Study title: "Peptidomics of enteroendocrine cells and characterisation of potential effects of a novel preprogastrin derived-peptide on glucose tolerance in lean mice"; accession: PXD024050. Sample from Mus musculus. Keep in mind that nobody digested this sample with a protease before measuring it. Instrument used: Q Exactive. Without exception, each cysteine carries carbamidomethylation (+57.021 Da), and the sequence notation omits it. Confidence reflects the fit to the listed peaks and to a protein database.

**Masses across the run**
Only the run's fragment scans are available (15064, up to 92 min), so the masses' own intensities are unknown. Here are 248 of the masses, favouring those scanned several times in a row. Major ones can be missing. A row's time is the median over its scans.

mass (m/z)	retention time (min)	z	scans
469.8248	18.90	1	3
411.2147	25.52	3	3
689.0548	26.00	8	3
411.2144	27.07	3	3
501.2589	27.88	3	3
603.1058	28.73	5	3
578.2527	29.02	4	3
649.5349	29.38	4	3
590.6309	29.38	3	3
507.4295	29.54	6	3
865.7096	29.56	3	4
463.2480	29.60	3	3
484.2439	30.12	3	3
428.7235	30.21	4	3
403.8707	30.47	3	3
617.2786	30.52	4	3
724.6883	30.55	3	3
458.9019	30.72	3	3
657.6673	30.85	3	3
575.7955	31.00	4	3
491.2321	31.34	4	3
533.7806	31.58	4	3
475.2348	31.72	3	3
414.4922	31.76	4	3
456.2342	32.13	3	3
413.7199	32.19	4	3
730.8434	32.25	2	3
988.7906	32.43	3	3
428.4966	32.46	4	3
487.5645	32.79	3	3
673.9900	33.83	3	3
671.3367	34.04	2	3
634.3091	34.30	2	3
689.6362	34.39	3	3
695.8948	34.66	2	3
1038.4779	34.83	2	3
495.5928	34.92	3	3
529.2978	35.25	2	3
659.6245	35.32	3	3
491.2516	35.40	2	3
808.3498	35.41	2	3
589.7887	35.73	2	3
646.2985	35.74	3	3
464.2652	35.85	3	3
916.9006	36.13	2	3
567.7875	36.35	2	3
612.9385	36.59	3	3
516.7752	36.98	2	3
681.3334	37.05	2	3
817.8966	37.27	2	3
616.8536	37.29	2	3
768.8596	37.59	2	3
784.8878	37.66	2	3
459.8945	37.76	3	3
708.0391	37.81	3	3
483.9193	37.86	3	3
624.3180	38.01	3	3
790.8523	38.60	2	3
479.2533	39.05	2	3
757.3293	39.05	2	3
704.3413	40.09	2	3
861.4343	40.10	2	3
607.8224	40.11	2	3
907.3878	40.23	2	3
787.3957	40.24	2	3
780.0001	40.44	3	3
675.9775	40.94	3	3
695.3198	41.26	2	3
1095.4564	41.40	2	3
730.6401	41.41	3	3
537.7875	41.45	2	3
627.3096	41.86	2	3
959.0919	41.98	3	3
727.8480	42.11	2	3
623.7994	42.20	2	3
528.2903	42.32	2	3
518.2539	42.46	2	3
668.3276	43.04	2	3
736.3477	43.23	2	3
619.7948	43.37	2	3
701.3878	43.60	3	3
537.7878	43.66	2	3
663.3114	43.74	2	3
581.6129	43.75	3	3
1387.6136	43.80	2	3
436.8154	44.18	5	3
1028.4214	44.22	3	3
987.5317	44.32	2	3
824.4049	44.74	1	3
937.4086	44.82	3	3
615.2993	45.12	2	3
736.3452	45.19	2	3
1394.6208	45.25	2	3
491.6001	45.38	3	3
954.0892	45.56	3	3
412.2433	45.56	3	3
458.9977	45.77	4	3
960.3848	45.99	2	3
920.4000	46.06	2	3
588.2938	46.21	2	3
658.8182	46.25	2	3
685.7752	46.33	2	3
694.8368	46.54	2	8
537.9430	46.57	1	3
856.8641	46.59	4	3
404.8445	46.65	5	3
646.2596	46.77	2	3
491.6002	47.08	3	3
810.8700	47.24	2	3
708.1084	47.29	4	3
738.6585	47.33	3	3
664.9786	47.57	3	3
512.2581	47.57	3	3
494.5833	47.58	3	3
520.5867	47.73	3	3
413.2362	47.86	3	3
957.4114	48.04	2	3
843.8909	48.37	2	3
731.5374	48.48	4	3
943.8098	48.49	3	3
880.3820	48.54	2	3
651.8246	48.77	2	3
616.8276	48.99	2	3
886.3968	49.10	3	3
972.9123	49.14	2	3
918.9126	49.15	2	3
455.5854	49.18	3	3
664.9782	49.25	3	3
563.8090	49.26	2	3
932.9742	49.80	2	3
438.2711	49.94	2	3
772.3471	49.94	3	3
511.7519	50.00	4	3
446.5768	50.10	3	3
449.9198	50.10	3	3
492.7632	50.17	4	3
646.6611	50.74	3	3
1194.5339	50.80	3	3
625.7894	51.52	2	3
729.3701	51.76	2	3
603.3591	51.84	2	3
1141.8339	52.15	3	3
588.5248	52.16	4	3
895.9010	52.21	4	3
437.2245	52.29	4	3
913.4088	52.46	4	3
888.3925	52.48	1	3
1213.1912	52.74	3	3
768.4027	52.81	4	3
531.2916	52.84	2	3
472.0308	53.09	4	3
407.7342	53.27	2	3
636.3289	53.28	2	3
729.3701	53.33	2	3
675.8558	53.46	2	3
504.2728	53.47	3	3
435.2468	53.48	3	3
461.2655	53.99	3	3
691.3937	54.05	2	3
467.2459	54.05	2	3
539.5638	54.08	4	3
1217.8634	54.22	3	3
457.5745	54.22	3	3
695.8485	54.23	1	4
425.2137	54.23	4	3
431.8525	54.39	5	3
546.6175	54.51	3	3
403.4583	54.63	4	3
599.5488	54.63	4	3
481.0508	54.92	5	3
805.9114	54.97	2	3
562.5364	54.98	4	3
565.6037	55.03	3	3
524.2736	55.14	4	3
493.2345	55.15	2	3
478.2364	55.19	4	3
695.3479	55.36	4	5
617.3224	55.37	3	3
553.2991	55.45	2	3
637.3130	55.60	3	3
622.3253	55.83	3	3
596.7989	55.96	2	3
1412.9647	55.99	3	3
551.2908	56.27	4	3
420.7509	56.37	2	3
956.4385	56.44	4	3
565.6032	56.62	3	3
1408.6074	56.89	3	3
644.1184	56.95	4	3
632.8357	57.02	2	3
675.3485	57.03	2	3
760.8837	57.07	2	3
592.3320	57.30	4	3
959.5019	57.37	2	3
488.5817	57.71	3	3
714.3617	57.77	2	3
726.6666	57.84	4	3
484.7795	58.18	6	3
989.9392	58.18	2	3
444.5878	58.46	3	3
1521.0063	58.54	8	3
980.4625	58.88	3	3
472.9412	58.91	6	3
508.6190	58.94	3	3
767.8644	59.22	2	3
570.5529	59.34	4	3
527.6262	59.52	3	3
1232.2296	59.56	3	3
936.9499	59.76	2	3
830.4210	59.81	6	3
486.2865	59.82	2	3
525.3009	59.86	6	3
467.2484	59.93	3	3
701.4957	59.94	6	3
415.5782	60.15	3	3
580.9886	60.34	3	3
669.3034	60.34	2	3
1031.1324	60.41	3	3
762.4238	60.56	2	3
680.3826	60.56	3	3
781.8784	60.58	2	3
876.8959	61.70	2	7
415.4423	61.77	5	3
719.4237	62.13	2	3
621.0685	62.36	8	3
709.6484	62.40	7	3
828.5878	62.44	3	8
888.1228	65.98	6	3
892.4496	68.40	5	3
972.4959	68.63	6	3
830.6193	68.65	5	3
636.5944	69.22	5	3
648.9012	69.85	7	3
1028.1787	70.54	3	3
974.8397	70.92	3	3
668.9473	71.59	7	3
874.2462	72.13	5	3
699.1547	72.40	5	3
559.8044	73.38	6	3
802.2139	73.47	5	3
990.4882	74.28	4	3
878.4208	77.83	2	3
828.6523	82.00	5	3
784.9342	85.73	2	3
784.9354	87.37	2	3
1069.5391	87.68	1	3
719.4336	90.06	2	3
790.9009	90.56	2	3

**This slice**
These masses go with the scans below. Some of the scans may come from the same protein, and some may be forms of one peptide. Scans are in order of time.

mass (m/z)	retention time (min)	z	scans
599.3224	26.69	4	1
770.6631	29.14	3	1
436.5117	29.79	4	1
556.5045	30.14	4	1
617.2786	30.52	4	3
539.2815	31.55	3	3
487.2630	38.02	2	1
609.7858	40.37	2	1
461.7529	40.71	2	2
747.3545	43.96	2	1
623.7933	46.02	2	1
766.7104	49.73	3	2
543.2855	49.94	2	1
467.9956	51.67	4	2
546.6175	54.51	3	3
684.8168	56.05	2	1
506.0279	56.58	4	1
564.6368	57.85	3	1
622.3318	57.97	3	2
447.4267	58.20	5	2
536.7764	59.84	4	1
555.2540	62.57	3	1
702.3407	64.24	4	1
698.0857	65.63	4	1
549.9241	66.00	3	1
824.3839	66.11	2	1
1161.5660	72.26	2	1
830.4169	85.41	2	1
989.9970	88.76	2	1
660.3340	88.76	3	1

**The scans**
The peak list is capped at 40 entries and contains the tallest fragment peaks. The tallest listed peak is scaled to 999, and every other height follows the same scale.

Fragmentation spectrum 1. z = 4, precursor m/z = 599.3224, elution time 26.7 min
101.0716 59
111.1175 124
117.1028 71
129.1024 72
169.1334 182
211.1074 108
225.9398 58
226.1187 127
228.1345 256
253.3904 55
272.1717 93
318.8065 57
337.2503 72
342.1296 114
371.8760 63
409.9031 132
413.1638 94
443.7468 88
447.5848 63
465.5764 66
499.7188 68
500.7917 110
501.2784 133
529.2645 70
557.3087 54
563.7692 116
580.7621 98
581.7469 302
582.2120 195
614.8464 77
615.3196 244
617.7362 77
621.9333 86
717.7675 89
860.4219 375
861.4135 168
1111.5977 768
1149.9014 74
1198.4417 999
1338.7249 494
Assigned peaks: 272.1717 y2 | 501.2784 y4 | 615.3196 y5 | 860.4219 y8 | 228.1345 b2 | 443.7468 b8(2+) | 557.3087 b10(2+) | 371.8760 b10(3+) | 1338.7249 b12 | 211.1074 b2-NH3 | 101.0716 immonium Q
Putative peptide: VQPQAKPHVQPQPVSSANTQPR
Estimated probability: 90%
Lower-ranked matches: -
Source protein: Zyxin (Zyx, Q62523)

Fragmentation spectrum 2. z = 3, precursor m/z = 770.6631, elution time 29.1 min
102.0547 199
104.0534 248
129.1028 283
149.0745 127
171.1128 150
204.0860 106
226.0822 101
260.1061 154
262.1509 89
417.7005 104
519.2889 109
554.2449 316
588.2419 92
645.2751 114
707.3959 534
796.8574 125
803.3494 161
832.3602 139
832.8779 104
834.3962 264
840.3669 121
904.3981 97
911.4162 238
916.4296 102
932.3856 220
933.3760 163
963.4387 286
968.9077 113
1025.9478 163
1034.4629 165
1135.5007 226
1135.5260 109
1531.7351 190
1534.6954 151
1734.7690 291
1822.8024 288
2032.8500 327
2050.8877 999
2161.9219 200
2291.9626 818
Assigned peaks: 519.2889 y4 | 834.3962 y7 | 417.7005 y7(2+) | 963.4387 y8 | 1034.4629 y9 | 1135.5260 y10 | 645.2751 b5 | 803.3494 b7 | 932.3856 b8 | 588.2419 b10(2+) | 904.3981 a8 | 102.0547 immonium E | 104.0534 immonium M
Putative peptide: RMQNDSAENETAEGEEKRES
Estimated probability: 90%
Lower-ranked matches: -
Source protein: Caldesmon 1 (Cald1, E9QA15)

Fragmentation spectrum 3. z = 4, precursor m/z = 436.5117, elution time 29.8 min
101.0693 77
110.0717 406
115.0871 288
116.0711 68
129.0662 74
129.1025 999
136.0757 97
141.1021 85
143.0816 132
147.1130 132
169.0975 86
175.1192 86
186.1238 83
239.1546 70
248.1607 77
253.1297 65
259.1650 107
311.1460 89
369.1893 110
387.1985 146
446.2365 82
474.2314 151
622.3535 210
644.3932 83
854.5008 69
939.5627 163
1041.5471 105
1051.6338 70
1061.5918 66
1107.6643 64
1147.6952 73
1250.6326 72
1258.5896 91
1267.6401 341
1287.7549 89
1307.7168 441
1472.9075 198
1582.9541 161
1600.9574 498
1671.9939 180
Assigned peaks: 147.1130 y1 | 644.3932 y12(2+) | 1472.9075 y14 | 1600.9574 y16 | 1671.9939 y17 | 143.0816 b2 | 129.1025 y1-H2O | 1582.9541 y16-H2O | 253.1297 b4-H2O | 115.0871 a2
Putative peptide: AAGAGKVTKSAQKAQKAK
Estimated probability: 90%
Lower-ranked matches: -
Source protein: Elongation factor 1-alpha 1 (Eef1a1, P10126)
Further peaks fit a co-eluting peptide: RETSPEQRGSEVHTK, charge 4, m/z 435.97; its peaks: 248.1607 y2 | 387.1985 b3 | 474.2314 b4 | 1041.5471 y9 | 1267.6401 y11

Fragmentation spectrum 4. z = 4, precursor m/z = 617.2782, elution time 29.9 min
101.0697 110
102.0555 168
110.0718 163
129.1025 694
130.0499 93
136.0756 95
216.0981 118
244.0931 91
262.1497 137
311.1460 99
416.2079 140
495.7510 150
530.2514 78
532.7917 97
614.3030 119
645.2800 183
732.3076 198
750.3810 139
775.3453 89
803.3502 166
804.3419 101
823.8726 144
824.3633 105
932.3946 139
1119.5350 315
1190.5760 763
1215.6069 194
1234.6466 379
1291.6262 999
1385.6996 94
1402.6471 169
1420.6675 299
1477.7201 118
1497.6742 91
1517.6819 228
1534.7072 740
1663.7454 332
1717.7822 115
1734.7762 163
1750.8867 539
Against scan 2, the neutral mass is about 156.12 Da heavier. Shared peaks include that scan's b5, b7 and b8. Moved by the same mass, divided by the ion's charge: scan 2's y7(2+) to 495.7510 (y8(2+) here), y8 to 1119.5350 (y9 here), y9 to 1190.5760 (y10 here), y10 to 1291.6262 (y11 here).
Assigned peaks: 262.1497 y2 | 495.7510 y8(2+) | 1119.5350 y9 | 1190.5760 y10 | 1291.6262 y11 | 1420.6675 y12 | 1534.7072 y13 | 1663.7454 y14 | 1734.7762 y15 | 416.2079 b3 | 530.2514 b4 | 645.2800 b5 | 732.3076 b6 | 803.3502 b7 | 932.3946 b8 | 1402.6471 y12-H2O | 1517.6819 y13-NH3 | 823.8726 y14-NH3(2+) | 1717.7822 y15-NH3 | 216.0981 int. EN-CO | 244.0931 int. EN | 101.0697 immonium Q | 102.0555 immonium E
Putative peptide: RMQNDSAENETAEGEEKRESR
Estimated probability: 99%
Lower-ranked matches: -
Source protein: Caldesmon 1 (Cald1, E9QA15)

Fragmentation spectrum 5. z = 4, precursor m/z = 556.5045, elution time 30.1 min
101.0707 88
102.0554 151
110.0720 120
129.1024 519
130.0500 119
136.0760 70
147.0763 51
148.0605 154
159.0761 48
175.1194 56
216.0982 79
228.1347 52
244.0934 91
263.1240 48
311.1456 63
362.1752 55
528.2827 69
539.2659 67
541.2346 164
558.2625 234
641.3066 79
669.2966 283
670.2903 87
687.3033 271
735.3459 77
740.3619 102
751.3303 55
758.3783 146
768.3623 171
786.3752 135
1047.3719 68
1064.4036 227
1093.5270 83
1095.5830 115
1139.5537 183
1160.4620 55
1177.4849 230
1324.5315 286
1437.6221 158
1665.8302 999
Assigned peaks: 148.0605 y1 | 541.2346 y9(2+) | 1324.5315 y11 | 1437.6221 y12 | 687.3033 b6 | 786.3752 b7 | 130.0500 y1-H2O | 669.2966 b6-H2O | 768.3623 b7-H2O | 102.0554 a1 | 758.3783 a7 | 101.0707 immonium Q | 110.0720 immonium H
Putative peptide: ETRDGQVINETSQHHDDLE
Estimated probability: 90%
Lower-ranked matches: -
Source protein: Vimentin (Vim, P20152)

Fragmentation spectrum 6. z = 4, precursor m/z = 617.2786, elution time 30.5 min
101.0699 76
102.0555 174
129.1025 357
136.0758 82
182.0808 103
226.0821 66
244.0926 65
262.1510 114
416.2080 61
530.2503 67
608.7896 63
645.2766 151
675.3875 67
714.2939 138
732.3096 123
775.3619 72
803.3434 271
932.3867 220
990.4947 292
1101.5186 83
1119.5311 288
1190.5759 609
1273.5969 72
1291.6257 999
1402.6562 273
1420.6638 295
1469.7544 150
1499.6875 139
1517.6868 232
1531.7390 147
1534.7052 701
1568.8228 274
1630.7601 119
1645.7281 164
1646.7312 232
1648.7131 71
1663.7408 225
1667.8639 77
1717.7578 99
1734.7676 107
The same precursor as scan 4. The peaks in common include that scan's y2, y9, y10, y11, y12, y13, y14 and y15.
Assigned peaks: 262.1510 y2 | 675.3875 y5 | 990.4947 y8 | 1119.5311 y9 | 1190.5759 y10 | 1291.6257 y11 | 1420.6638 y12 | 1534.7052 y13 | 1663.7408 y14 | 1734.7676 y15 | 416.2080 b3 | 530.2503 b4 | 645.2766 b5 | 732.3096 b6 | 803.3434 b7 | 932.3867 b8 | 1101.5186 y9-H2O | 1273.5969 y11-H2O | 1402.6562 y12-H2O | 1517.6868 y13-NH3 | 1645.7281 y14-H2O | 1646.7312 y14-NH3 | 1717.7578 y15-NH3 | 714.2939 b6-H2O | 226.0821 int. EN-H2O | 244.0926 int. EN | 101.0699 immonium Q | 102.0555 immonium E
Putative peptide: RMQNDSAENETAEGEEKRESR
Estimated probability: 99%
Lower-ranked matches: -
Source protein: Caldesmon 1 (Cald1, E9QA15)

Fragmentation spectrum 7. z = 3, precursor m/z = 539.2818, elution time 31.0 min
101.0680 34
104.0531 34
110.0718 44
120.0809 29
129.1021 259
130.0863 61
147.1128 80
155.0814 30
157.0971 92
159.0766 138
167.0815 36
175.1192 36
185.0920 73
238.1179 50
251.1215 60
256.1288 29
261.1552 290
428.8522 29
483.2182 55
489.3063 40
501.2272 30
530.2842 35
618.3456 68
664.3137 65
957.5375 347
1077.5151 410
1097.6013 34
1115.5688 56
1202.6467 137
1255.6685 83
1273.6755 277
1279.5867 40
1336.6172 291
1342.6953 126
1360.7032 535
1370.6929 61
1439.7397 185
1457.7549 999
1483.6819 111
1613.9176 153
Assigned peaks: 147.1128 y1 | 489.3063 y5 | 618.3456 y6 | 957.5375 y9 | 1202.6467 y12 | 1273.6755 y13 | 1360.7032 y14 | 1457.7549 y15 | 159.0766 b2 | 256.1288 b3 | 501.2272 b6 | 129.1021 y1-H2O | 130.0863 y1-NH3 | 1097.6013 y11-H2O | 1255.6685 y13-H2O | 1342.6953 y14-H2O | 1439.7397 y15-H2O | 238.1179 b3-H2O | 483.2182 b6-H2O | 157.0971 int. PS-CO | 167.0815 int. PS-H2O | 185.0920 int. PS
Putative peptide: SAPSASGTPNKETAGLK
Estimated probability: 99%
Lower-ranked matches: -
Source protein: Caldesmon 1 (Cald1, E9QA15)

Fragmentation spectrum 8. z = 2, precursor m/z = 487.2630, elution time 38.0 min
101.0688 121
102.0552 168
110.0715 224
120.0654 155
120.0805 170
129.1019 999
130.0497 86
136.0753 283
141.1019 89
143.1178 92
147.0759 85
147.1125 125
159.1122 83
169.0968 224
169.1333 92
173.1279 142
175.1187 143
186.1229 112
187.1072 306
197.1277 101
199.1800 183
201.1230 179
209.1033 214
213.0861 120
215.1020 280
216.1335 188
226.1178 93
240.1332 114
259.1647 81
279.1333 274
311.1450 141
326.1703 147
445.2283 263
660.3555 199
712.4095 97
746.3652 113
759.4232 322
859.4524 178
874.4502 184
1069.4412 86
Assigned peaks: 120.0654 y1 | 445.2283 y4 | 660.3555 y6 | 759.4232 y7 | 874.4502 y8 | 215.1020 b2 | 102.0552 y1-H2O | 187.1072 a2 | 326.1703 int. PDL
Putative peptide: VDVSKPDLT
Estimated probability: 99%
Lower-ranked matches: -
Source protein: Vimentin (Vim, P20152)

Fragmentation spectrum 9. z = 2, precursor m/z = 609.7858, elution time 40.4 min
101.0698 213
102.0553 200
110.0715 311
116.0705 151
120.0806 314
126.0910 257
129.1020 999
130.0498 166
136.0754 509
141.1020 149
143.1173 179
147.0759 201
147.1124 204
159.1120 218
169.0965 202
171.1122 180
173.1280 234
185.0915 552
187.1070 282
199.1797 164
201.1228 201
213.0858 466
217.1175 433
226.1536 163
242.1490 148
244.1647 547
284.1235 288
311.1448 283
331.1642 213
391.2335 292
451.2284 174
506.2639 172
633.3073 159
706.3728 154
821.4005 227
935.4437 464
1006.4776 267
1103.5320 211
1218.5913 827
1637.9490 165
Assigned peaks: 147.1124 y1 | 244.1647 y2 | 391.2335 y3 | 506.2639 y4 | 706.3728 y6 | 821.4005 y7 | 935.4437 y8 | 1006.4776 y9 | 1103.5320 y10 | 213.0858 b2 | 284.1235 b3 | 129.1020 y1-H2O | 226.1536 y2-H2O | 185.0915 a2 | 120.0806 immonium F
Putative peptide: DPANDTVDFPK
Estimated probability: 99%
Lower-ranked matches: -
Source protein: Catenin delta-1 (Ctnnd1, P30999)

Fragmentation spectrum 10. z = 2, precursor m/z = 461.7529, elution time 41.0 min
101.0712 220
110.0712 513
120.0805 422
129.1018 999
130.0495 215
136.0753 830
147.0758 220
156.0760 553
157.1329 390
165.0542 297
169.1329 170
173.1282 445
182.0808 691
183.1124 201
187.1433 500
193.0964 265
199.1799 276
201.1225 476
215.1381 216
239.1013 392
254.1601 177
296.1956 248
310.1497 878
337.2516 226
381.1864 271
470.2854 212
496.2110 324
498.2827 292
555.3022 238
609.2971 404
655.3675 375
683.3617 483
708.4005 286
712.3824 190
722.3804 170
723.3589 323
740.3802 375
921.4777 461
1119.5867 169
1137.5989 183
Assigned peaks: 156.0760 y1 | 310.1497 y3 | 381.1864 y4 | 496.2110 y5 | 609.2971 y6 | 722.3804 y7 | 201.1225 b2 | 183.1124 b2-H2O | 296.1956 b3-H2O | 173.1282 a2 | 110.0712 immonium H
Putative peptide: VTIIDAPGH
Estimated probability: 99%
Lower-ranked matches: -
Source protein: Elongation factor 1-alpha 1 (Eef1a1, P10126)

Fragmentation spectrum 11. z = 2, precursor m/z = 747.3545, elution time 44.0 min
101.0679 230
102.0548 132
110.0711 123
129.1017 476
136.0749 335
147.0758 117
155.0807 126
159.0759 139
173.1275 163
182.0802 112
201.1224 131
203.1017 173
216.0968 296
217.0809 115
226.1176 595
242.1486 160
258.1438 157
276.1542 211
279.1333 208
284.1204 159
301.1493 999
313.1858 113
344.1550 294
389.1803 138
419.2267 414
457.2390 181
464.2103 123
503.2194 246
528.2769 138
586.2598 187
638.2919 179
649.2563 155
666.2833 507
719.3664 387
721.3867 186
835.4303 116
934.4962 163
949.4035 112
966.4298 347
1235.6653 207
Assigned peaks: 301.1493 y3 | 464.2103 y4 | 966.4298 y8 | 216.0968 b2 | 344.1550 b3 | 457.2390 b4 | 528.2769 b5 | 284.1204 y3-NH3 | 949.4035 y8-NH3 | 313.1858 int. QLA | 389.1803 int. PQY | 503.2194 int. PQYN | 666.2833 int. PQYNY | 136.0749 immonium Y
Putative peptide: SQQLAPQYNYPQG
Estimated probability: 99%
Lower-ranked matches: -
Source protein: Filamin-A (Flna, Q8BTM8)

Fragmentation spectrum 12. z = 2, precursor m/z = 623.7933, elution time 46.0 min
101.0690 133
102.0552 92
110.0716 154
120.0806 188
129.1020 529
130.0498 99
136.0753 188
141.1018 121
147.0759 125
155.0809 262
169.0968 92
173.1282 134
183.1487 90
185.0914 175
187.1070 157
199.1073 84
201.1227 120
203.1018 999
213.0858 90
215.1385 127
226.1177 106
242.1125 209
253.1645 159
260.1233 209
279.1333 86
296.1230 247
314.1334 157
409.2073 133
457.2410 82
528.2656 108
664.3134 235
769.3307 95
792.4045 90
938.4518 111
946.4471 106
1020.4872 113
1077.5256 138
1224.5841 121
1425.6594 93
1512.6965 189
Assigned peaks: 203.1018 y2 | 260.1233 y3 | 213.0858 b2 | 314.1334 b3 | 528.2656 b5 | 242.1125 y3-H2O | 296.1230 b3-H2O | 409.2073 b4-H2O | 769.3307 b8-H2O | 185.0914 a2
Putative peptide: DPTITDGSLSGPS
Estimated probability: 90%
Lower-ranked matches: -
Source protein: Caldesmon 1 (Cald1, E9QA15)
Further peaks fit a co-eluting peptide: NNQSSNFGPMKGGNFGGR, charge 3, m/z 623.62; its peaks: 664.3134 y7 | 792.4045 y8 | 1077.5256 y11 | 1224.5841 y12 | 1425.6594 y14 | 1512.6965 y15

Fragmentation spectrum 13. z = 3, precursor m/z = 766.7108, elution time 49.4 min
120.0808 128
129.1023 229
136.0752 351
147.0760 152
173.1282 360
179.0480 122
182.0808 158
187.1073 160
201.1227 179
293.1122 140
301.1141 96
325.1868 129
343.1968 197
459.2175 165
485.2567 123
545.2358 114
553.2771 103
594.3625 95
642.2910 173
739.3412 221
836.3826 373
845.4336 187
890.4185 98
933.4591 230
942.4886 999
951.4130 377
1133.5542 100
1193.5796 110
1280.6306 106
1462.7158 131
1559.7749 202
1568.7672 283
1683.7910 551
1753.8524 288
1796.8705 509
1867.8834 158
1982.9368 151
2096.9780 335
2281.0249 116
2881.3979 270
Assigned peaks: 147.0760 y1 | 845.4336 y7 | 942.4886 y8 | 553.2771 y9(2+) | 1462.7158 y12 | 1559.7749 y13 | 1753.8524 y15 | 545.2358 b5 | 642.2910 b6 | 739.3412 b7 | 836.3826 b8 | 933.4591 b9 | 1193.5796 b11 | 136.0752 immonium Y
Putative peptide: MPTSQPPPPPYYPPEDKKTQ
Estimated probability: 90%
Lower-ranked matches: -
Source protein: WW domain-binding protein 2 (Wbp2, P97765)

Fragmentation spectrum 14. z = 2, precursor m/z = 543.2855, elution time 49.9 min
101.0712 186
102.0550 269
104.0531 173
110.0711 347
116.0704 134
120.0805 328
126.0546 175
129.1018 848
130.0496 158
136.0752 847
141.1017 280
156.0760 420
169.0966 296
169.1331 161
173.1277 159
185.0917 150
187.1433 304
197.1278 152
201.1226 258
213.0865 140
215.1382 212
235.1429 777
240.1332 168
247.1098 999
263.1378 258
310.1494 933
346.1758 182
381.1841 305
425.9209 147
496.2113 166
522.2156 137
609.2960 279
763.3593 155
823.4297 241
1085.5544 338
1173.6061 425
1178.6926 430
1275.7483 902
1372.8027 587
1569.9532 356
Compared with scan 10, this peptide measures about 163.07 Da heavier. The peaks in common include that scan's y1, y3, y4, y5 and y6.
Assigned peaks: 156.0760 y1 | 310.1494 y3 | 381.1841 y4 | 496.2113 y5 | 609.2960 y6 | 823.4297 y8 | 263.1378 b2 | 346.1758 b3-H2O | 235.1429 a2 | 1085.5544 prec | 110.0711 immonium H | 136.0752 immonium Y
Putative peptide: YVTIIDAPGH
Estimated probability: 99%
Lower-ranked matches: -
Source protein: Elongation factor 1-alpha 1 (Eef1a1, P10126)

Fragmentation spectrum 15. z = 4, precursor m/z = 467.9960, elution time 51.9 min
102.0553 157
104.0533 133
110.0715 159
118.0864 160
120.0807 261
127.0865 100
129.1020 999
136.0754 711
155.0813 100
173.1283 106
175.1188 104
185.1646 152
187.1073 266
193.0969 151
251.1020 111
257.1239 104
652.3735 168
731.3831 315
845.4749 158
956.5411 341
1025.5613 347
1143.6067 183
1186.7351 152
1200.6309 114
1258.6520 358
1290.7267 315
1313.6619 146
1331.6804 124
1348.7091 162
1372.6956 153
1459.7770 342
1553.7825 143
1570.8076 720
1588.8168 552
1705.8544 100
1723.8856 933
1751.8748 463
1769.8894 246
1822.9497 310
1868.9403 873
Assigned peaks: 118.0864 y1 | 956.5411 b8 | 1331.6804 b12 | 1459.7770 b13 | 1588.8168 b14 | 1751.8748 b15 | 1025.5613 b9-H2O | 1313.6619 b12-H2O | 1570.8076 b14-H2O | 1723.8856 a15 | 102.0553 immonium E | 136.0754 immonium Y
Putative peptide: RAPRSYPKSNSSKEYV
Estimated probability: 90%
Lower-ranked matches: -
Source protein: Claudin-7 (Cldn7, Q9Z261)

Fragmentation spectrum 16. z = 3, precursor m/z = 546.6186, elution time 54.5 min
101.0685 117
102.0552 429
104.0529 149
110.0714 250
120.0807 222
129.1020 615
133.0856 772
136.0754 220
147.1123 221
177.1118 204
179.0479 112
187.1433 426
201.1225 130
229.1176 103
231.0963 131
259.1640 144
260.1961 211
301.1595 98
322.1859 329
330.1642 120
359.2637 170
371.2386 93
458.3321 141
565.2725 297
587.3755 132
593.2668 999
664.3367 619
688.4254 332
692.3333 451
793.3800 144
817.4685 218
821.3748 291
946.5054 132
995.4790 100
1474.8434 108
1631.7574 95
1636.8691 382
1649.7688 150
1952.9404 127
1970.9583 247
Assigned peaks: 147.1123 y1 | 260.1961 y2 | 359.2637 y3 | 458.3321 y4 | 587.3755 y5 | 688.4254 y6 | 817.4685 y7 | 946.5054 y8 | 301.1595 b3 | 593.2668 b5 | 692.3333 b6 | 821.3748 b7 | 129.1020 y1-H2O | 565.2725 a5 | 664.3367 a6 | 793.3800 a7 | 330.1642 int. TEV | 102.0552 immonium E | 136.0754 immonium Y
Putative peptide: SGRYEVEETEVVIK
Estimated probability: 99%
Lower-ranked matches: -
Source protein: Caldesmon 1 (Cald1, E9QA15)

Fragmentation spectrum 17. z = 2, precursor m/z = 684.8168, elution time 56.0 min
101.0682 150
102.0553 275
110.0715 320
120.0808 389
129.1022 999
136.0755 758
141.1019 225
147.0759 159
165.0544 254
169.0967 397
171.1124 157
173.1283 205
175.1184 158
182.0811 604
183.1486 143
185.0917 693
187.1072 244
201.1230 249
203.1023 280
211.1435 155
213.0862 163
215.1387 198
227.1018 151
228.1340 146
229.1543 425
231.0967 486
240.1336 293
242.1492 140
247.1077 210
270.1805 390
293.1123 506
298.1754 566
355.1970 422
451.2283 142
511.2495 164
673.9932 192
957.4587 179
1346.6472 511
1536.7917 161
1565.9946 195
Assigned peaks: 182.0811 y1 | 185.0917 b2 | 298.1754 b3 | 355.1970 b4 | 957.4587 b10 | 293.1123 y2-H2O | 270.1805 a3 | 242.1492 int. ALG | 102.0553 immonium E | 136.0755 immonium Y
Putative peptide: (ac)-AALGSSSQNVTEY
Estimated probability: 99%
Lower-ranked matches: -
Source protein: General transcription factor IIF subunit 1 (Gtf2f1, Q3THK3)

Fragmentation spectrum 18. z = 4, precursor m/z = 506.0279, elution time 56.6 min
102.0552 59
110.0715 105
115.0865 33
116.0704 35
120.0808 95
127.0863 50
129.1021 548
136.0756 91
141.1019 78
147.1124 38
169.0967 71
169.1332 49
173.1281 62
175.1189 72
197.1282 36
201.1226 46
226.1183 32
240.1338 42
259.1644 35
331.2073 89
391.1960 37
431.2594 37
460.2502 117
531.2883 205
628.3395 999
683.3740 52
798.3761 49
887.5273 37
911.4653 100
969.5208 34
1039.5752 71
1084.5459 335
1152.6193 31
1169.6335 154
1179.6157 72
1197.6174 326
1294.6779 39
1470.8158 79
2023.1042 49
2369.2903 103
Assigned peaks: 175.1189 y1 | 331.2073 y3 | 460.2502 y4 | 531.2883 y5 | 628.3395 y6 | 969.5208 b10 | 1084.5459 b11 | 1197.6174 b12 | 1294.6779 b13 | 1179.6157 b12-H2O | 1169.6335 a12 | 141.1019 int. PA-CO | 169.0967 int. PA | 169.1332 int. PV-CO | 197.1282 int. PV | 240.1338 int. PAA | 102.0552 immonium E
Putative peptide: ASKPMKPAASDLPVPAEGVR
Estimated probability: 90%
Lower-ranked matches: -
Source protein: Caldesmon 1 (Cald1, E9QA15)

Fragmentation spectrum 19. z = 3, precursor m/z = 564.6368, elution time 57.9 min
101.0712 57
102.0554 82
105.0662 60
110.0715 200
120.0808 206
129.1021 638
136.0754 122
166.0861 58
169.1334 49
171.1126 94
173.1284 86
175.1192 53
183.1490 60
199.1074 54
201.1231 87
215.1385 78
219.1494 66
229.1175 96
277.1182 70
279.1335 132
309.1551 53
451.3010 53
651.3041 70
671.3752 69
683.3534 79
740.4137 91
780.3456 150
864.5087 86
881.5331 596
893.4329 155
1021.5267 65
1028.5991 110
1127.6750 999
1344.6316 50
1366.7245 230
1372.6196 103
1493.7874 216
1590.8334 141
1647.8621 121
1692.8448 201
Assigned peaks: 166.0861 y1 | 651.3041 y5 | 780.3456 y6 | 893.4329 y7 | 1021.5267 y8 | 683.3534 y12(2+) | 1493.7874 y13 | 1590.8334 y14 | 199.1074 b2 | 671.3752 b7 | 277.1182 y2-H2O | 171.1126 a2 | 102.0554 immonium E | 120.0808 immonium F
Putative peptide: TPKGSSLKIEERAEF
Estimated probability: 99%
Lower-ranked matches: -
Source protein: Caldesmon 1 (Cald1, E9QA15)

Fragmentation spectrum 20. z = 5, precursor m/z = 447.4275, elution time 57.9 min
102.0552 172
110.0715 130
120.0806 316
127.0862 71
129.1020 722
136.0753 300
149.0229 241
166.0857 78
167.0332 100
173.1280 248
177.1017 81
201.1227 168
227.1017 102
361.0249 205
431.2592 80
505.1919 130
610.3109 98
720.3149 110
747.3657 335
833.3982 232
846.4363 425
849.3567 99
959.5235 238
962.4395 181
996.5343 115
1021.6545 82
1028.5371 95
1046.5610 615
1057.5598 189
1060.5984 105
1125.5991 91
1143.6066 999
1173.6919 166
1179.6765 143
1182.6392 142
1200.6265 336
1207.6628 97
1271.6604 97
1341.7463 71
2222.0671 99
Assigned peaks: 166.0857 y1 | 610.3109 y4 | 747.3657 y5 | 846.4363 y6 | 959.5235 y7 | 1046.5610 y8 | 1143.6066 y9 | 1200.6265 y10 | 1271.6604 y11 | 201.1227 b2 | 833.3982 b7 | 962.4395 b8 | 1028.5371 y8-H2O | 1125.5991 y9-H2O | 173.1280 a2 | 227.1017 int. PE | 505.1919 int. PEYD | 102.0552 immonium E | 110.0715 immonium H | 120.0806 immonium F | 136.0753 immonium Y
Putative peptide: ISKPEYDEAGPSIVHRKCF
Estimated probability: 99%
Lower-ranked matches: -
Source protein: Actin, gamma-enteric smooth muscle (Actg2, P63268)

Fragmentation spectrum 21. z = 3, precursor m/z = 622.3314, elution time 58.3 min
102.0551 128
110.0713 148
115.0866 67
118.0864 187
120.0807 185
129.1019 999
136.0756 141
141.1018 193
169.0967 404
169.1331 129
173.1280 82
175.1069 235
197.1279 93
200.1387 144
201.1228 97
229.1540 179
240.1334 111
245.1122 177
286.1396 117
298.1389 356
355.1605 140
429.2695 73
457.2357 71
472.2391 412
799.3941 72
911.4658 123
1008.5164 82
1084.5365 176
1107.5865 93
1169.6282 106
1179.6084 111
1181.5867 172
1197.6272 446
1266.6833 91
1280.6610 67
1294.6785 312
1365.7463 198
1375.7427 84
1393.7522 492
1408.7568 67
Against scan 18, this peptide measures about 156.11 Da lighter. Recurring here: that scan's b11, b12 and b13. Moved by the same mass: scan 18's y6 to 472.2391 (y5 here).
Assigned peaks: 118.0864 y1 | 175.1069 y2 | 472.2391 y5 | 1084.5365 b11 | 1197.6272 b12 | 1294.6785 b13 | 1393.7522 b14 | 286.1396 y3-H2O | 1179.6084 b12-H2O | 1375.7427 b14-H2O | 1169.6282 a12 | 1266.6833 a13 | 1365.7463 a14 | 240.1334 int. PAA | 298.1389 int. PAE | 355.1605 int. PAEG | 102.0551 immonium E
Putative peptide: ASKPMKPAASDLPVPAEGV
Estimated probability: 90%
Lower-ranked matches: -
Source protein: Caldesmon 1 (Cald1, E9QA15)

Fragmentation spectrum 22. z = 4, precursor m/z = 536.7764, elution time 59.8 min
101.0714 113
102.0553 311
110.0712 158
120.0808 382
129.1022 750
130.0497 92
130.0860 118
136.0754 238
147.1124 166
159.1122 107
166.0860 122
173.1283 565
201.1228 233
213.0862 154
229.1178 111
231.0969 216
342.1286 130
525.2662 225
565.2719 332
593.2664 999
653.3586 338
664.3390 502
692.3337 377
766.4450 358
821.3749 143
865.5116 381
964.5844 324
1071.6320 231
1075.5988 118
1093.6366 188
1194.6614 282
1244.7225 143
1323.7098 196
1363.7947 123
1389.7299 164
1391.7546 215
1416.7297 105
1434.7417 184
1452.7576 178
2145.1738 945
Compared with scan 16, the neutral mass is about 506.24 Da heavier. Recurring here: that scan's b5, b6, b7 and y1. Shifted by that mass: that scan's y2 to 766.4450 (y6 here), y3 to 865.5116 (y7 here), y4 to 964.5844 (y8 here), y6 to 1194.6614 (y10 here), y7 to 1323.7098 (y11 here).
Assigned peaks: 147.1124 y1 | 525.2662 y4 | 653.3586 y5 | 766.4450 y6 | 865.5116 y7 | 964.5844 y8 | 1194.6614 y10 | 1323.7098 y11 | 1452.7576 y12 | 593.2664 b5 | 692.3337 b6 | 821.3749 b7 | 129.1022 y1-H2O | 130.0860 y1-NH3 | 1434.7417 y12-H2O | 565.2719 a5 | 664.3390 a6 | 201.1228 int. EV-CO | 213.0862 int. ET-H2O | 229.1178 int. EV | 231.0969 int. ET | 101.0714 immonium Q | 102.0553 immonium E | 136.0754 immonium Y
Putative peptide: SGRYEVEETEVVIKSYQK
Estimated probability: 99%
Lower-ranked matches: -
Source protein: Caldesmon 1 (Cald1, E9QA15)

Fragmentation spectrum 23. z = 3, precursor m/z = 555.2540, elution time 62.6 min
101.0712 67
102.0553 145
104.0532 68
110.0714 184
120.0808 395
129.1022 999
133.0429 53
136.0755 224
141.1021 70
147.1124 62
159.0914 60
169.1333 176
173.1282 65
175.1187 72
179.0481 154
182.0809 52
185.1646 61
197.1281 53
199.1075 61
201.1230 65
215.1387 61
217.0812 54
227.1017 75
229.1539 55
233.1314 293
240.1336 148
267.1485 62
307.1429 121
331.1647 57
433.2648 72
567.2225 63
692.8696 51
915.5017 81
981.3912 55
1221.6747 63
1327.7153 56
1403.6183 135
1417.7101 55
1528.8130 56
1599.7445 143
Assigned peaks: 179.0481 y1 | 307.1429 y2 | 567.2225 y4 | 981.3912 y8 | 1403.6183 y11 | 197.1281 b2-CH4SO | 233.1314 a2 | 102.0553 immonium E | 104.0532 immonium M | 120.0808 immonium F | 133.0429 immonium C(cam)
Putative peptide: M(ox)IFFKDGLEMEKC
Estimated probability: 90%
Lower-ranked matches: -
Source protein: Translationally-controlled tumor protein (Tpt1, P63028)

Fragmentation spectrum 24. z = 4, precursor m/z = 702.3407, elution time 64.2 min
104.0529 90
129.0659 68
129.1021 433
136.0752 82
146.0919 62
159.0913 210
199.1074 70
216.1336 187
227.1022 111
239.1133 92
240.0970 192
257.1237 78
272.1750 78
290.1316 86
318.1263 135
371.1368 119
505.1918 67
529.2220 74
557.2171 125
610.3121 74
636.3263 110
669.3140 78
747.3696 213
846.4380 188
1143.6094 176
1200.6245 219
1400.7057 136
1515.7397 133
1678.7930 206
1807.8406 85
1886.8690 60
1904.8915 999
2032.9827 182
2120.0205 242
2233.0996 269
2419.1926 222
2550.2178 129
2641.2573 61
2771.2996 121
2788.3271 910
Against scan 20, the neutral mass is about 573.23 Da heavier. The peaks in common include that scan's y4, y5, y6, y9 and y10.
Assigned peaks: 610.3121 y4 | 747.3696 y5 | 846.4380 y6 | 1143.6094 y9 | 1200.6245 y10 | 1400.7057 y12 | 1515.7397 y13 | 1678.7930 y14 | 1807.8406 y15 | 1904.8915 y16 | 2032.9827 y17 | 2120.0205 y18 | 2233.0996 y19 | 2419.1926 y20 | 2550.2178 y21 | 257.1237 b2 | 2641.2573 b22 | 1886.8690 y16-H2O | 239.1133 b2-H2O | 240.0970 b2-NH3 | 371.1368 b3-NH3 | 557.2171 b4-NH3 | 669.3140 b5-H2O | 129.0659 int. AG | 199.1074 int. PE-CO | 216.1336 int. SK | 227.1022 int. PE | 290.1316 int. MW-CO | 318.1263 int. MW | 505.1918 int. PEYD | 104.0529 immonium M | 136.0752 immonium Y | 159.0913 immonium W
Putative peptide: QQMWISKPEYDEAGPSIVHRKCF
Estimated probability: 99%
Lower-ranked matches: -
Source protein: Actin, gamma-enteric smooth muscle (Actg2, P63268)

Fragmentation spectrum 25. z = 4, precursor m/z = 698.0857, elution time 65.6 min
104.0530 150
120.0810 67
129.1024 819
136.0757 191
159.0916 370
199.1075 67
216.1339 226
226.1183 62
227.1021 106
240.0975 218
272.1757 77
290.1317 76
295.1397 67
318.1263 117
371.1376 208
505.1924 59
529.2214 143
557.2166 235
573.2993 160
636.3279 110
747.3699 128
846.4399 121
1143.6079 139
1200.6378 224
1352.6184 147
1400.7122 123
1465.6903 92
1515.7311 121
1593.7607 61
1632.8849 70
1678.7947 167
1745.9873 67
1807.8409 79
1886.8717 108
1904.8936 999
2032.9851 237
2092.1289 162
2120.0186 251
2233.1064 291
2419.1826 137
Compared with scan 24, the neutral mass is about 17.02 Da lighter. Shared peaks include scan 24's y13, y14, y15, y16, y17, y18, y19 and y20. Moved by the same mass: scan 24's b2 to 240.0975.
Assigned peaks: 747.3699 y5 | 846.4399 y6 | 1143.6079 y9 | 1200.6378 y10 | 1400.7122 y12 | 1515.7311 y13 | 1678.7947 y14 | 1807.8409 y15 | 1904.8936 y16 | 2032.9851 y17 | 2120.0186 y18 | 2233.1064 y19 | 2419.1826 y20 | 240.0975 b2 | 371.1376 b3 | 557.2166 b4 | 1886.8717 y16-H2O | 529.2214 a4 | 199.1075 int. PE-CO | 216.1339 int. SK | 226.1183 int. AGP | 227.1021 int. PE | 290.1317 int. MW-CO | 318.1263 int. MW | 505.1924 int. PEYD | 104.0530 immonium M | 120.0810 immonium F | 136.0757 immonium Y | 159.0916 immonium W
Putative peptide: (pyro)-QQMWISKPEYDEAGPSIVHRKCF
Estimated probability: 99%
Lower-ranked matches: -
Source protein: Actin, gamma-enteric smooth muscle (Actg2, P63268)

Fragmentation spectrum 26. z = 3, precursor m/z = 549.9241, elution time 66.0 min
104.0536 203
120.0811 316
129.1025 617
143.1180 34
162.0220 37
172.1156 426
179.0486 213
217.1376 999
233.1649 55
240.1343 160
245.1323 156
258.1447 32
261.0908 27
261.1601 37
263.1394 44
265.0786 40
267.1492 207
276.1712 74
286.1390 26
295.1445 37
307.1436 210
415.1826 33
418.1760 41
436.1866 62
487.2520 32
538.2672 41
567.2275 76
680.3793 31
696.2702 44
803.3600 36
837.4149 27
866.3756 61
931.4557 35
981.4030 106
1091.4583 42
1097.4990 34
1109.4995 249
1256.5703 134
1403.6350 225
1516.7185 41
Against scan 23, the neutral mass is about 15.99 Da lighter. The peaks in common include that scan's y1, y2, y4, y8 and y11.
Assigned peaks: 179.0486 y1 | 307.1436 y2 | 436.1866 y3 | 567.2275 y4 | 696.2702 y5 | 866.3756 y7 | 981.4030 y8 | 1109.4995 y9 | 1256.5703 y10 | 1403.6350 y11 | 1516.7185 y12 | 245.1323 b2 | 418.1760 y3-H2O | 217.1376 a2 | 233.1649 int. IF-CO | 240.1343 int. EK-H2O | 258.1447 int. EK | 261.0908 int. EM | 261.1601 int. IF | 267.1492 int. FF-CO | 276.1712 int. FK | 286.1390 int. DGL | 295.1445 int. FF | 415.1826 int. DGLE | 538.2672 int. FFKD | 104.0536 immonium M | 120.0811 immonium F
Putative peptide: MIFFKDGLEMEKC
Estimated probability: 99%
Lower-ranked matches: -
Source protein: Translationally-controlled tumor protein (Tpt1, P63028)

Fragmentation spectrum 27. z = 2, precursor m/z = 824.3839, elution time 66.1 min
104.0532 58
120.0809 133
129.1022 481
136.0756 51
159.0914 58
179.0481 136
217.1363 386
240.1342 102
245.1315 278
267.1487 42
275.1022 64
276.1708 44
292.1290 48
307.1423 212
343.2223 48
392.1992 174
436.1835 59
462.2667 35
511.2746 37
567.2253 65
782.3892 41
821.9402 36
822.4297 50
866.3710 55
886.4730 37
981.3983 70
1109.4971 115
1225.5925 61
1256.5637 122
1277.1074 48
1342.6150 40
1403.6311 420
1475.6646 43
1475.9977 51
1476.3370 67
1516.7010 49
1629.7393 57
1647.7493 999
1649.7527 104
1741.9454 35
The same neutral mass as scan 26, at another charge and at about the same time. Shared peaks include scan 26's y3, y4, y7, y8, y9, y10, y11 and y12.
Assigned peaks: 179.0481 y1 | 307.1423 y2 | 436.1835 y3 | 567.2253 y4 | 866.3710 y7 | 981.3983 y8 | 1109.4971 y9 | 1256.5637 y10 | 1403.6311 y11 | 1516.7010 y12 | 245.1315 b2 | 392.1992 b3 | 782.3892 b6 | 217.1363 a2 | 1647.7493 prec | 276.1708 int. FK | 104.0532 immonium M | 120.0809 immonium F
Putative peptide: MIFFKDGLEMEKC
Estimated probability: 99%
Lower-ranked matches: -
Source protein: Translationally-controlled tumor protein (Tpt1, P63028)

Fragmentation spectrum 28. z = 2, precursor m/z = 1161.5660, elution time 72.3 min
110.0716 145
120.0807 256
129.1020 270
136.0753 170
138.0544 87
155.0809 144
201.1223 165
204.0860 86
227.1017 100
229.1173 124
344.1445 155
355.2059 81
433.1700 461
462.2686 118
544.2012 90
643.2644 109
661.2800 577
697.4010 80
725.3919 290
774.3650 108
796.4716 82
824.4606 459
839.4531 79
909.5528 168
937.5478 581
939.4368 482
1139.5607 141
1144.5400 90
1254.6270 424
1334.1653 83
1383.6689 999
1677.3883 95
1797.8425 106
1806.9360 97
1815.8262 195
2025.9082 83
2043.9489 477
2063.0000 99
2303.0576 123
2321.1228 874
Assigned peaks: 939.4368 y8 | 355.2059 b3 | 725.3919 b7 | 824.4606 b8 | 937.5478 b9 | 1254.6270 b12 | 1383.6689 b13 | 1815.8262 b17 | 2043.9489 b19 | 1797.8425 b17-H2O | 2025.9082 b19-H2O | 697.4010 a7 | 909.5528 a9 | 155.0809 int. PG | 201.1223 int. IS | 227.1017 int. EP | 229.1173 int. DL | 344.1445 int. DLD | 433.1700 int. PGYD | 661.2800 int. PGYDLD | 120.0807 immonium F | 136.0753 immonium Y
Putative peptide: PTRSPSVVISDDEPGYDLDLF
Estimated probability: 90%
Lower-ranked matches: -
Source protein: Hypoxanthine-guanine phosphoribosyltransferase (Hprt1, P00493)

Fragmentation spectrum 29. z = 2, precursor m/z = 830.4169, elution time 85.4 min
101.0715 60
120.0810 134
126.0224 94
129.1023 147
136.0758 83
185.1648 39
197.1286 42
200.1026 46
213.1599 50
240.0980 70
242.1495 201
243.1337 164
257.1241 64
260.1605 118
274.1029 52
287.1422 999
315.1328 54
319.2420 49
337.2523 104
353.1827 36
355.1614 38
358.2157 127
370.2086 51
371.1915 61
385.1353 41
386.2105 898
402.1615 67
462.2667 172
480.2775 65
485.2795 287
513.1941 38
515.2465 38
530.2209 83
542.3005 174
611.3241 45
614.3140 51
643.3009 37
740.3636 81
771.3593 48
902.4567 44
Assigned peaks: 260.1605 y2 | 902.4567 y8 | 287.1422 b2 | 386.2105 b3 | 485.2795 b4 | 542.3005 b5 | 242.1495 y2-H2O | 243.1337 y2-NH3 | 370.2086 y3-H2O | 371.1915 y3-NH3 | 643.3009 y6-H2O | 771.3593 y7-H2O | 611.3241 b6-H2O | 740.3636 b7-H2O | 358.2157 a3 | 185.1648 int. LV-CO | 200.1026 int. AQ | 213.1599 int. LV | 257.1241 int. QQ | 274.1029 int. GSE | 402.1615 int. QSDA | 101.0715 immonium Q
Putative peptide: (ac)-MLVVGSELQSDAQQL
Estimated probability: 90%
Lower-ranked matches: -
Source protein: Thymidylate synthase (Tyms, P07607)

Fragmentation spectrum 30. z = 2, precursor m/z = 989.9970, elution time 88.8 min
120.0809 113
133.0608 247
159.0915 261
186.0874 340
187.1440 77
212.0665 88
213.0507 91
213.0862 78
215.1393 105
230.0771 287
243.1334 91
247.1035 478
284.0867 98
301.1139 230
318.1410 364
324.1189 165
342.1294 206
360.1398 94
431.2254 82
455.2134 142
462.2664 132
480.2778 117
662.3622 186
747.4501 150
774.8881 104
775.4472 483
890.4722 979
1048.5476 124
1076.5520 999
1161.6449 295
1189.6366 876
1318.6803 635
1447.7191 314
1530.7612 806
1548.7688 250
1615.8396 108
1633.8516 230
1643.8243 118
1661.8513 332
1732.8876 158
Assigned peaks: 133.0608 y1 | 247.1035 y2 | 318.1410 y3 | 431.2254 y4 | 662.3622 b6 | 775.4472 b7 | 890.4722 b8 | 1076.5520 b9 | 1189.6366 b10 | 1318.6803 b11 | 1447.7191 b12 | 1548.7688 b13 | 774.8881 b13(2+) | 1661.8513 b14 | 1732.8876 b15 | 230.0771 y2-NH3 | 301.1139 y3-NH3 | 1530.7612 b13-H2O | 747.4501 a7 | 1161.6449 a10 | 1633.8516 a14 | 186.0874 int. AN | 187.1440 int. TI-CO | 215.1393 int. TI | 243.1334 int. IE | 342.1294 int. EET-H2O | 360.1398 int. EET | 120.0809 immonium F | 159.0915 immonium W
Putative peptide: TRVSAFIDWIEETIANN
Estimated probability: 99%
Lower-ranked matches: -
Source protein: Chymotrypsin-like elastase family member 3B (Cela3b, Q9CQ52)

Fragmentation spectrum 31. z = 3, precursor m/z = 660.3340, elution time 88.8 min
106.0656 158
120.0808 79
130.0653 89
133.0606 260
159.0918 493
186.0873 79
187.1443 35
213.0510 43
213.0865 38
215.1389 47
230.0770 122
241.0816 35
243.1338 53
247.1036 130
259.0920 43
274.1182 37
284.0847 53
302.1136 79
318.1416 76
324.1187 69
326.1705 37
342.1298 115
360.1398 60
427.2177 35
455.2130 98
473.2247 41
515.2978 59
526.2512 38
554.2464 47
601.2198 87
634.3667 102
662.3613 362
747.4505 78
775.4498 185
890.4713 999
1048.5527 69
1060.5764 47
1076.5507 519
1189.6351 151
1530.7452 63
The same neutral mass as scan 30, at another charge and at about the same time. Shared peaks include scan 30's b6, b7, b8, b9, b10, y1, y2 and y3.
Assigned peaks: 133.0606 y1 | 247.1036 y2 | 318.1416 y3 | 515.2978 b5 | 662.3613 b6 | 775.4498 b7 | 890.4713 b8 | 1076.5507 b9 | 1189.6351 b10 | 230.0770 y2-NH3 | 1530.7452 b13-H2O | 634.3667 a6 | 747.4505 a7 | 1048.5527 a9 | 186.0873 int. AN | 187.1443 int. TI-CO | 215.1389 int. TI | 241.0816 int. EE-H2O | 243.1338 int. IE | 259.0920 int. EE | 274.1182 int. DW-CO | 302.1136 int. DW | 342.1298 int. EET-H2O | 360.1398 int. EET | 473.2247 int. IEET | 120.0808 immonium F | 159.0918 immonium W
Putative peptide: TRVSAFIDWIEETIANN
Estimated probability: 99%
Lower-ranked matches: -
Source protein: Chymotrypsin-like elastase family member 3B (Cela3b, Q9CQ52)

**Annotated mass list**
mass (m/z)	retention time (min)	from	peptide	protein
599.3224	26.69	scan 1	VQPQAKPHVQPQPVSSANTQPR	Zyx
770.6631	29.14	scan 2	RMQNDSAENETAEGEEKRES	Cald1
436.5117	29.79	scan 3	AAGAGKVTKSAQKAQKAK	Eef1a1
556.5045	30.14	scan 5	ETRDGQVINETSQHHDDLE	Vim
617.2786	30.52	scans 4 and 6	RMQNDSAENETAEGEEKRESR	Cald1
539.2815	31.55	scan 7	SAPSASGTPNKETAGLK	Cald1
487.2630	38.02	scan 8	VDVSKPDLT	Vim
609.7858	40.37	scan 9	DPANDTVDFPK	Ctnnd1
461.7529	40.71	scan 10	VTIIDAPGH	Eef1a1
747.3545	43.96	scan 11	SQQLAPQYNYPQG	Flna
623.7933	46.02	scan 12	DPTITDGSLSGPS	Cald1
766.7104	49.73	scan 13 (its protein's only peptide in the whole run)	MPTSQPPPPPYYPPEDKKTQ	Wbp2 (rests on one peptide)
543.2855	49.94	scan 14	YVTIIDAPGH	Eef1a1
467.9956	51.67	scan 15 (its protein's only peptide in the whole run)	RAPRSYPKSNSSKEYV	Cldn7 (rests on one peptide)
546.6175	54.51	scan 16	SGRYEVEETEVVIK	Cald1
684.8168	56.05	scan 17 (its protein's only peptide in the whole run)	(ac)-AALGSSSQNVTEY	Gtf2f1 (rests on one peptide)
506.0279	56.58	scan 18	ASKPMKPAASDLPVPAEGVR	Cald1
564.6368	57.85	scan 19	TPKGSSLKIEERAEF	Cald1
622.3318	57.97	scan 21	ASKPMKPAASDLPVPAEGV	Cald1
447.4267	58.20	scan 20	ISKPEYDEAGPSIVHRKCF	Actg2
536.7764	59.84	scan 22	SGRYEVEETEVVIKSYQK	Cald1
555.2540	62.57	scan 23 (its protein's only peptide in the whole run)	M(ox)IFFKDGLEMEKC	Tpt1 (rests on one peptide)
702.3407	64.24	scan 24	QQMWISKPEYDEAGPSIVHRKCF	Actg2
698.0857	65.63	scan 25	(pyro)-QQMWISKPEYDEAGPSIVHRKCF	Actg2
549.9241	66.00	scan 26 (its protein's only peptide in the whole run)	MIFFKDGLEMEKC	Tpt1 (rests on one peptide)
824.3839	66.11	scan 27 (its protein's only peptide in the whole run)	MIFFKDGLEMEKC	Tpt1 (rests on one peptide)
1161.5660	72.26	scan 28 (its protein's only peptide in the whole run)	PTRSPSVVISDDEPGYDLDLF	Hprt1 (rests on one peptide)
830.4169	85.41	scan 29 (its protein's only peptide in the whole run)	(ac)-MLVVGSELQSDAQQL	Tyms (rests on one peptide)
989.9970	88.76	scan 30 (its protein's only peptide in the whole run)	TRVSAFIDWIEETIANN	Cela3b (rests on one peptide)
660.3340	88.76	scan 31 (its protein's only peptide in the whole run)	TRVSAFIDWIEETIANN	Cela3b (rests on one peptide)

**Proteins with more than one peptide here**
- Scans 2, 4, 6, 7, 12, 16, 18, 19, 21 and 22: 9 peptides of Caldesmon 1 (Cald1, E9QA15). These scans cover residues 122-134, 136-174, 614-628, 666-685 and 698-714 of its 768 residues.
- Scans 3, 10 and 14: 3 peptides of Elongation factor 1-alpha 1 (Eef1a1, P10126). These scans cover residues 86-95 and 445-462 of its 462 residues.
- Scans 5 and 8: 2 peptides of Vimentin (Vim, P20152). These scans cover residues 258-266 and 448-466 of its 466 residues.
- Scans 20, 24 and 25: 2 peptides of Actin, gamma-enteric smooth muscle (Actg2, P63268). These scans cover residues 354-376 of its 376 residues.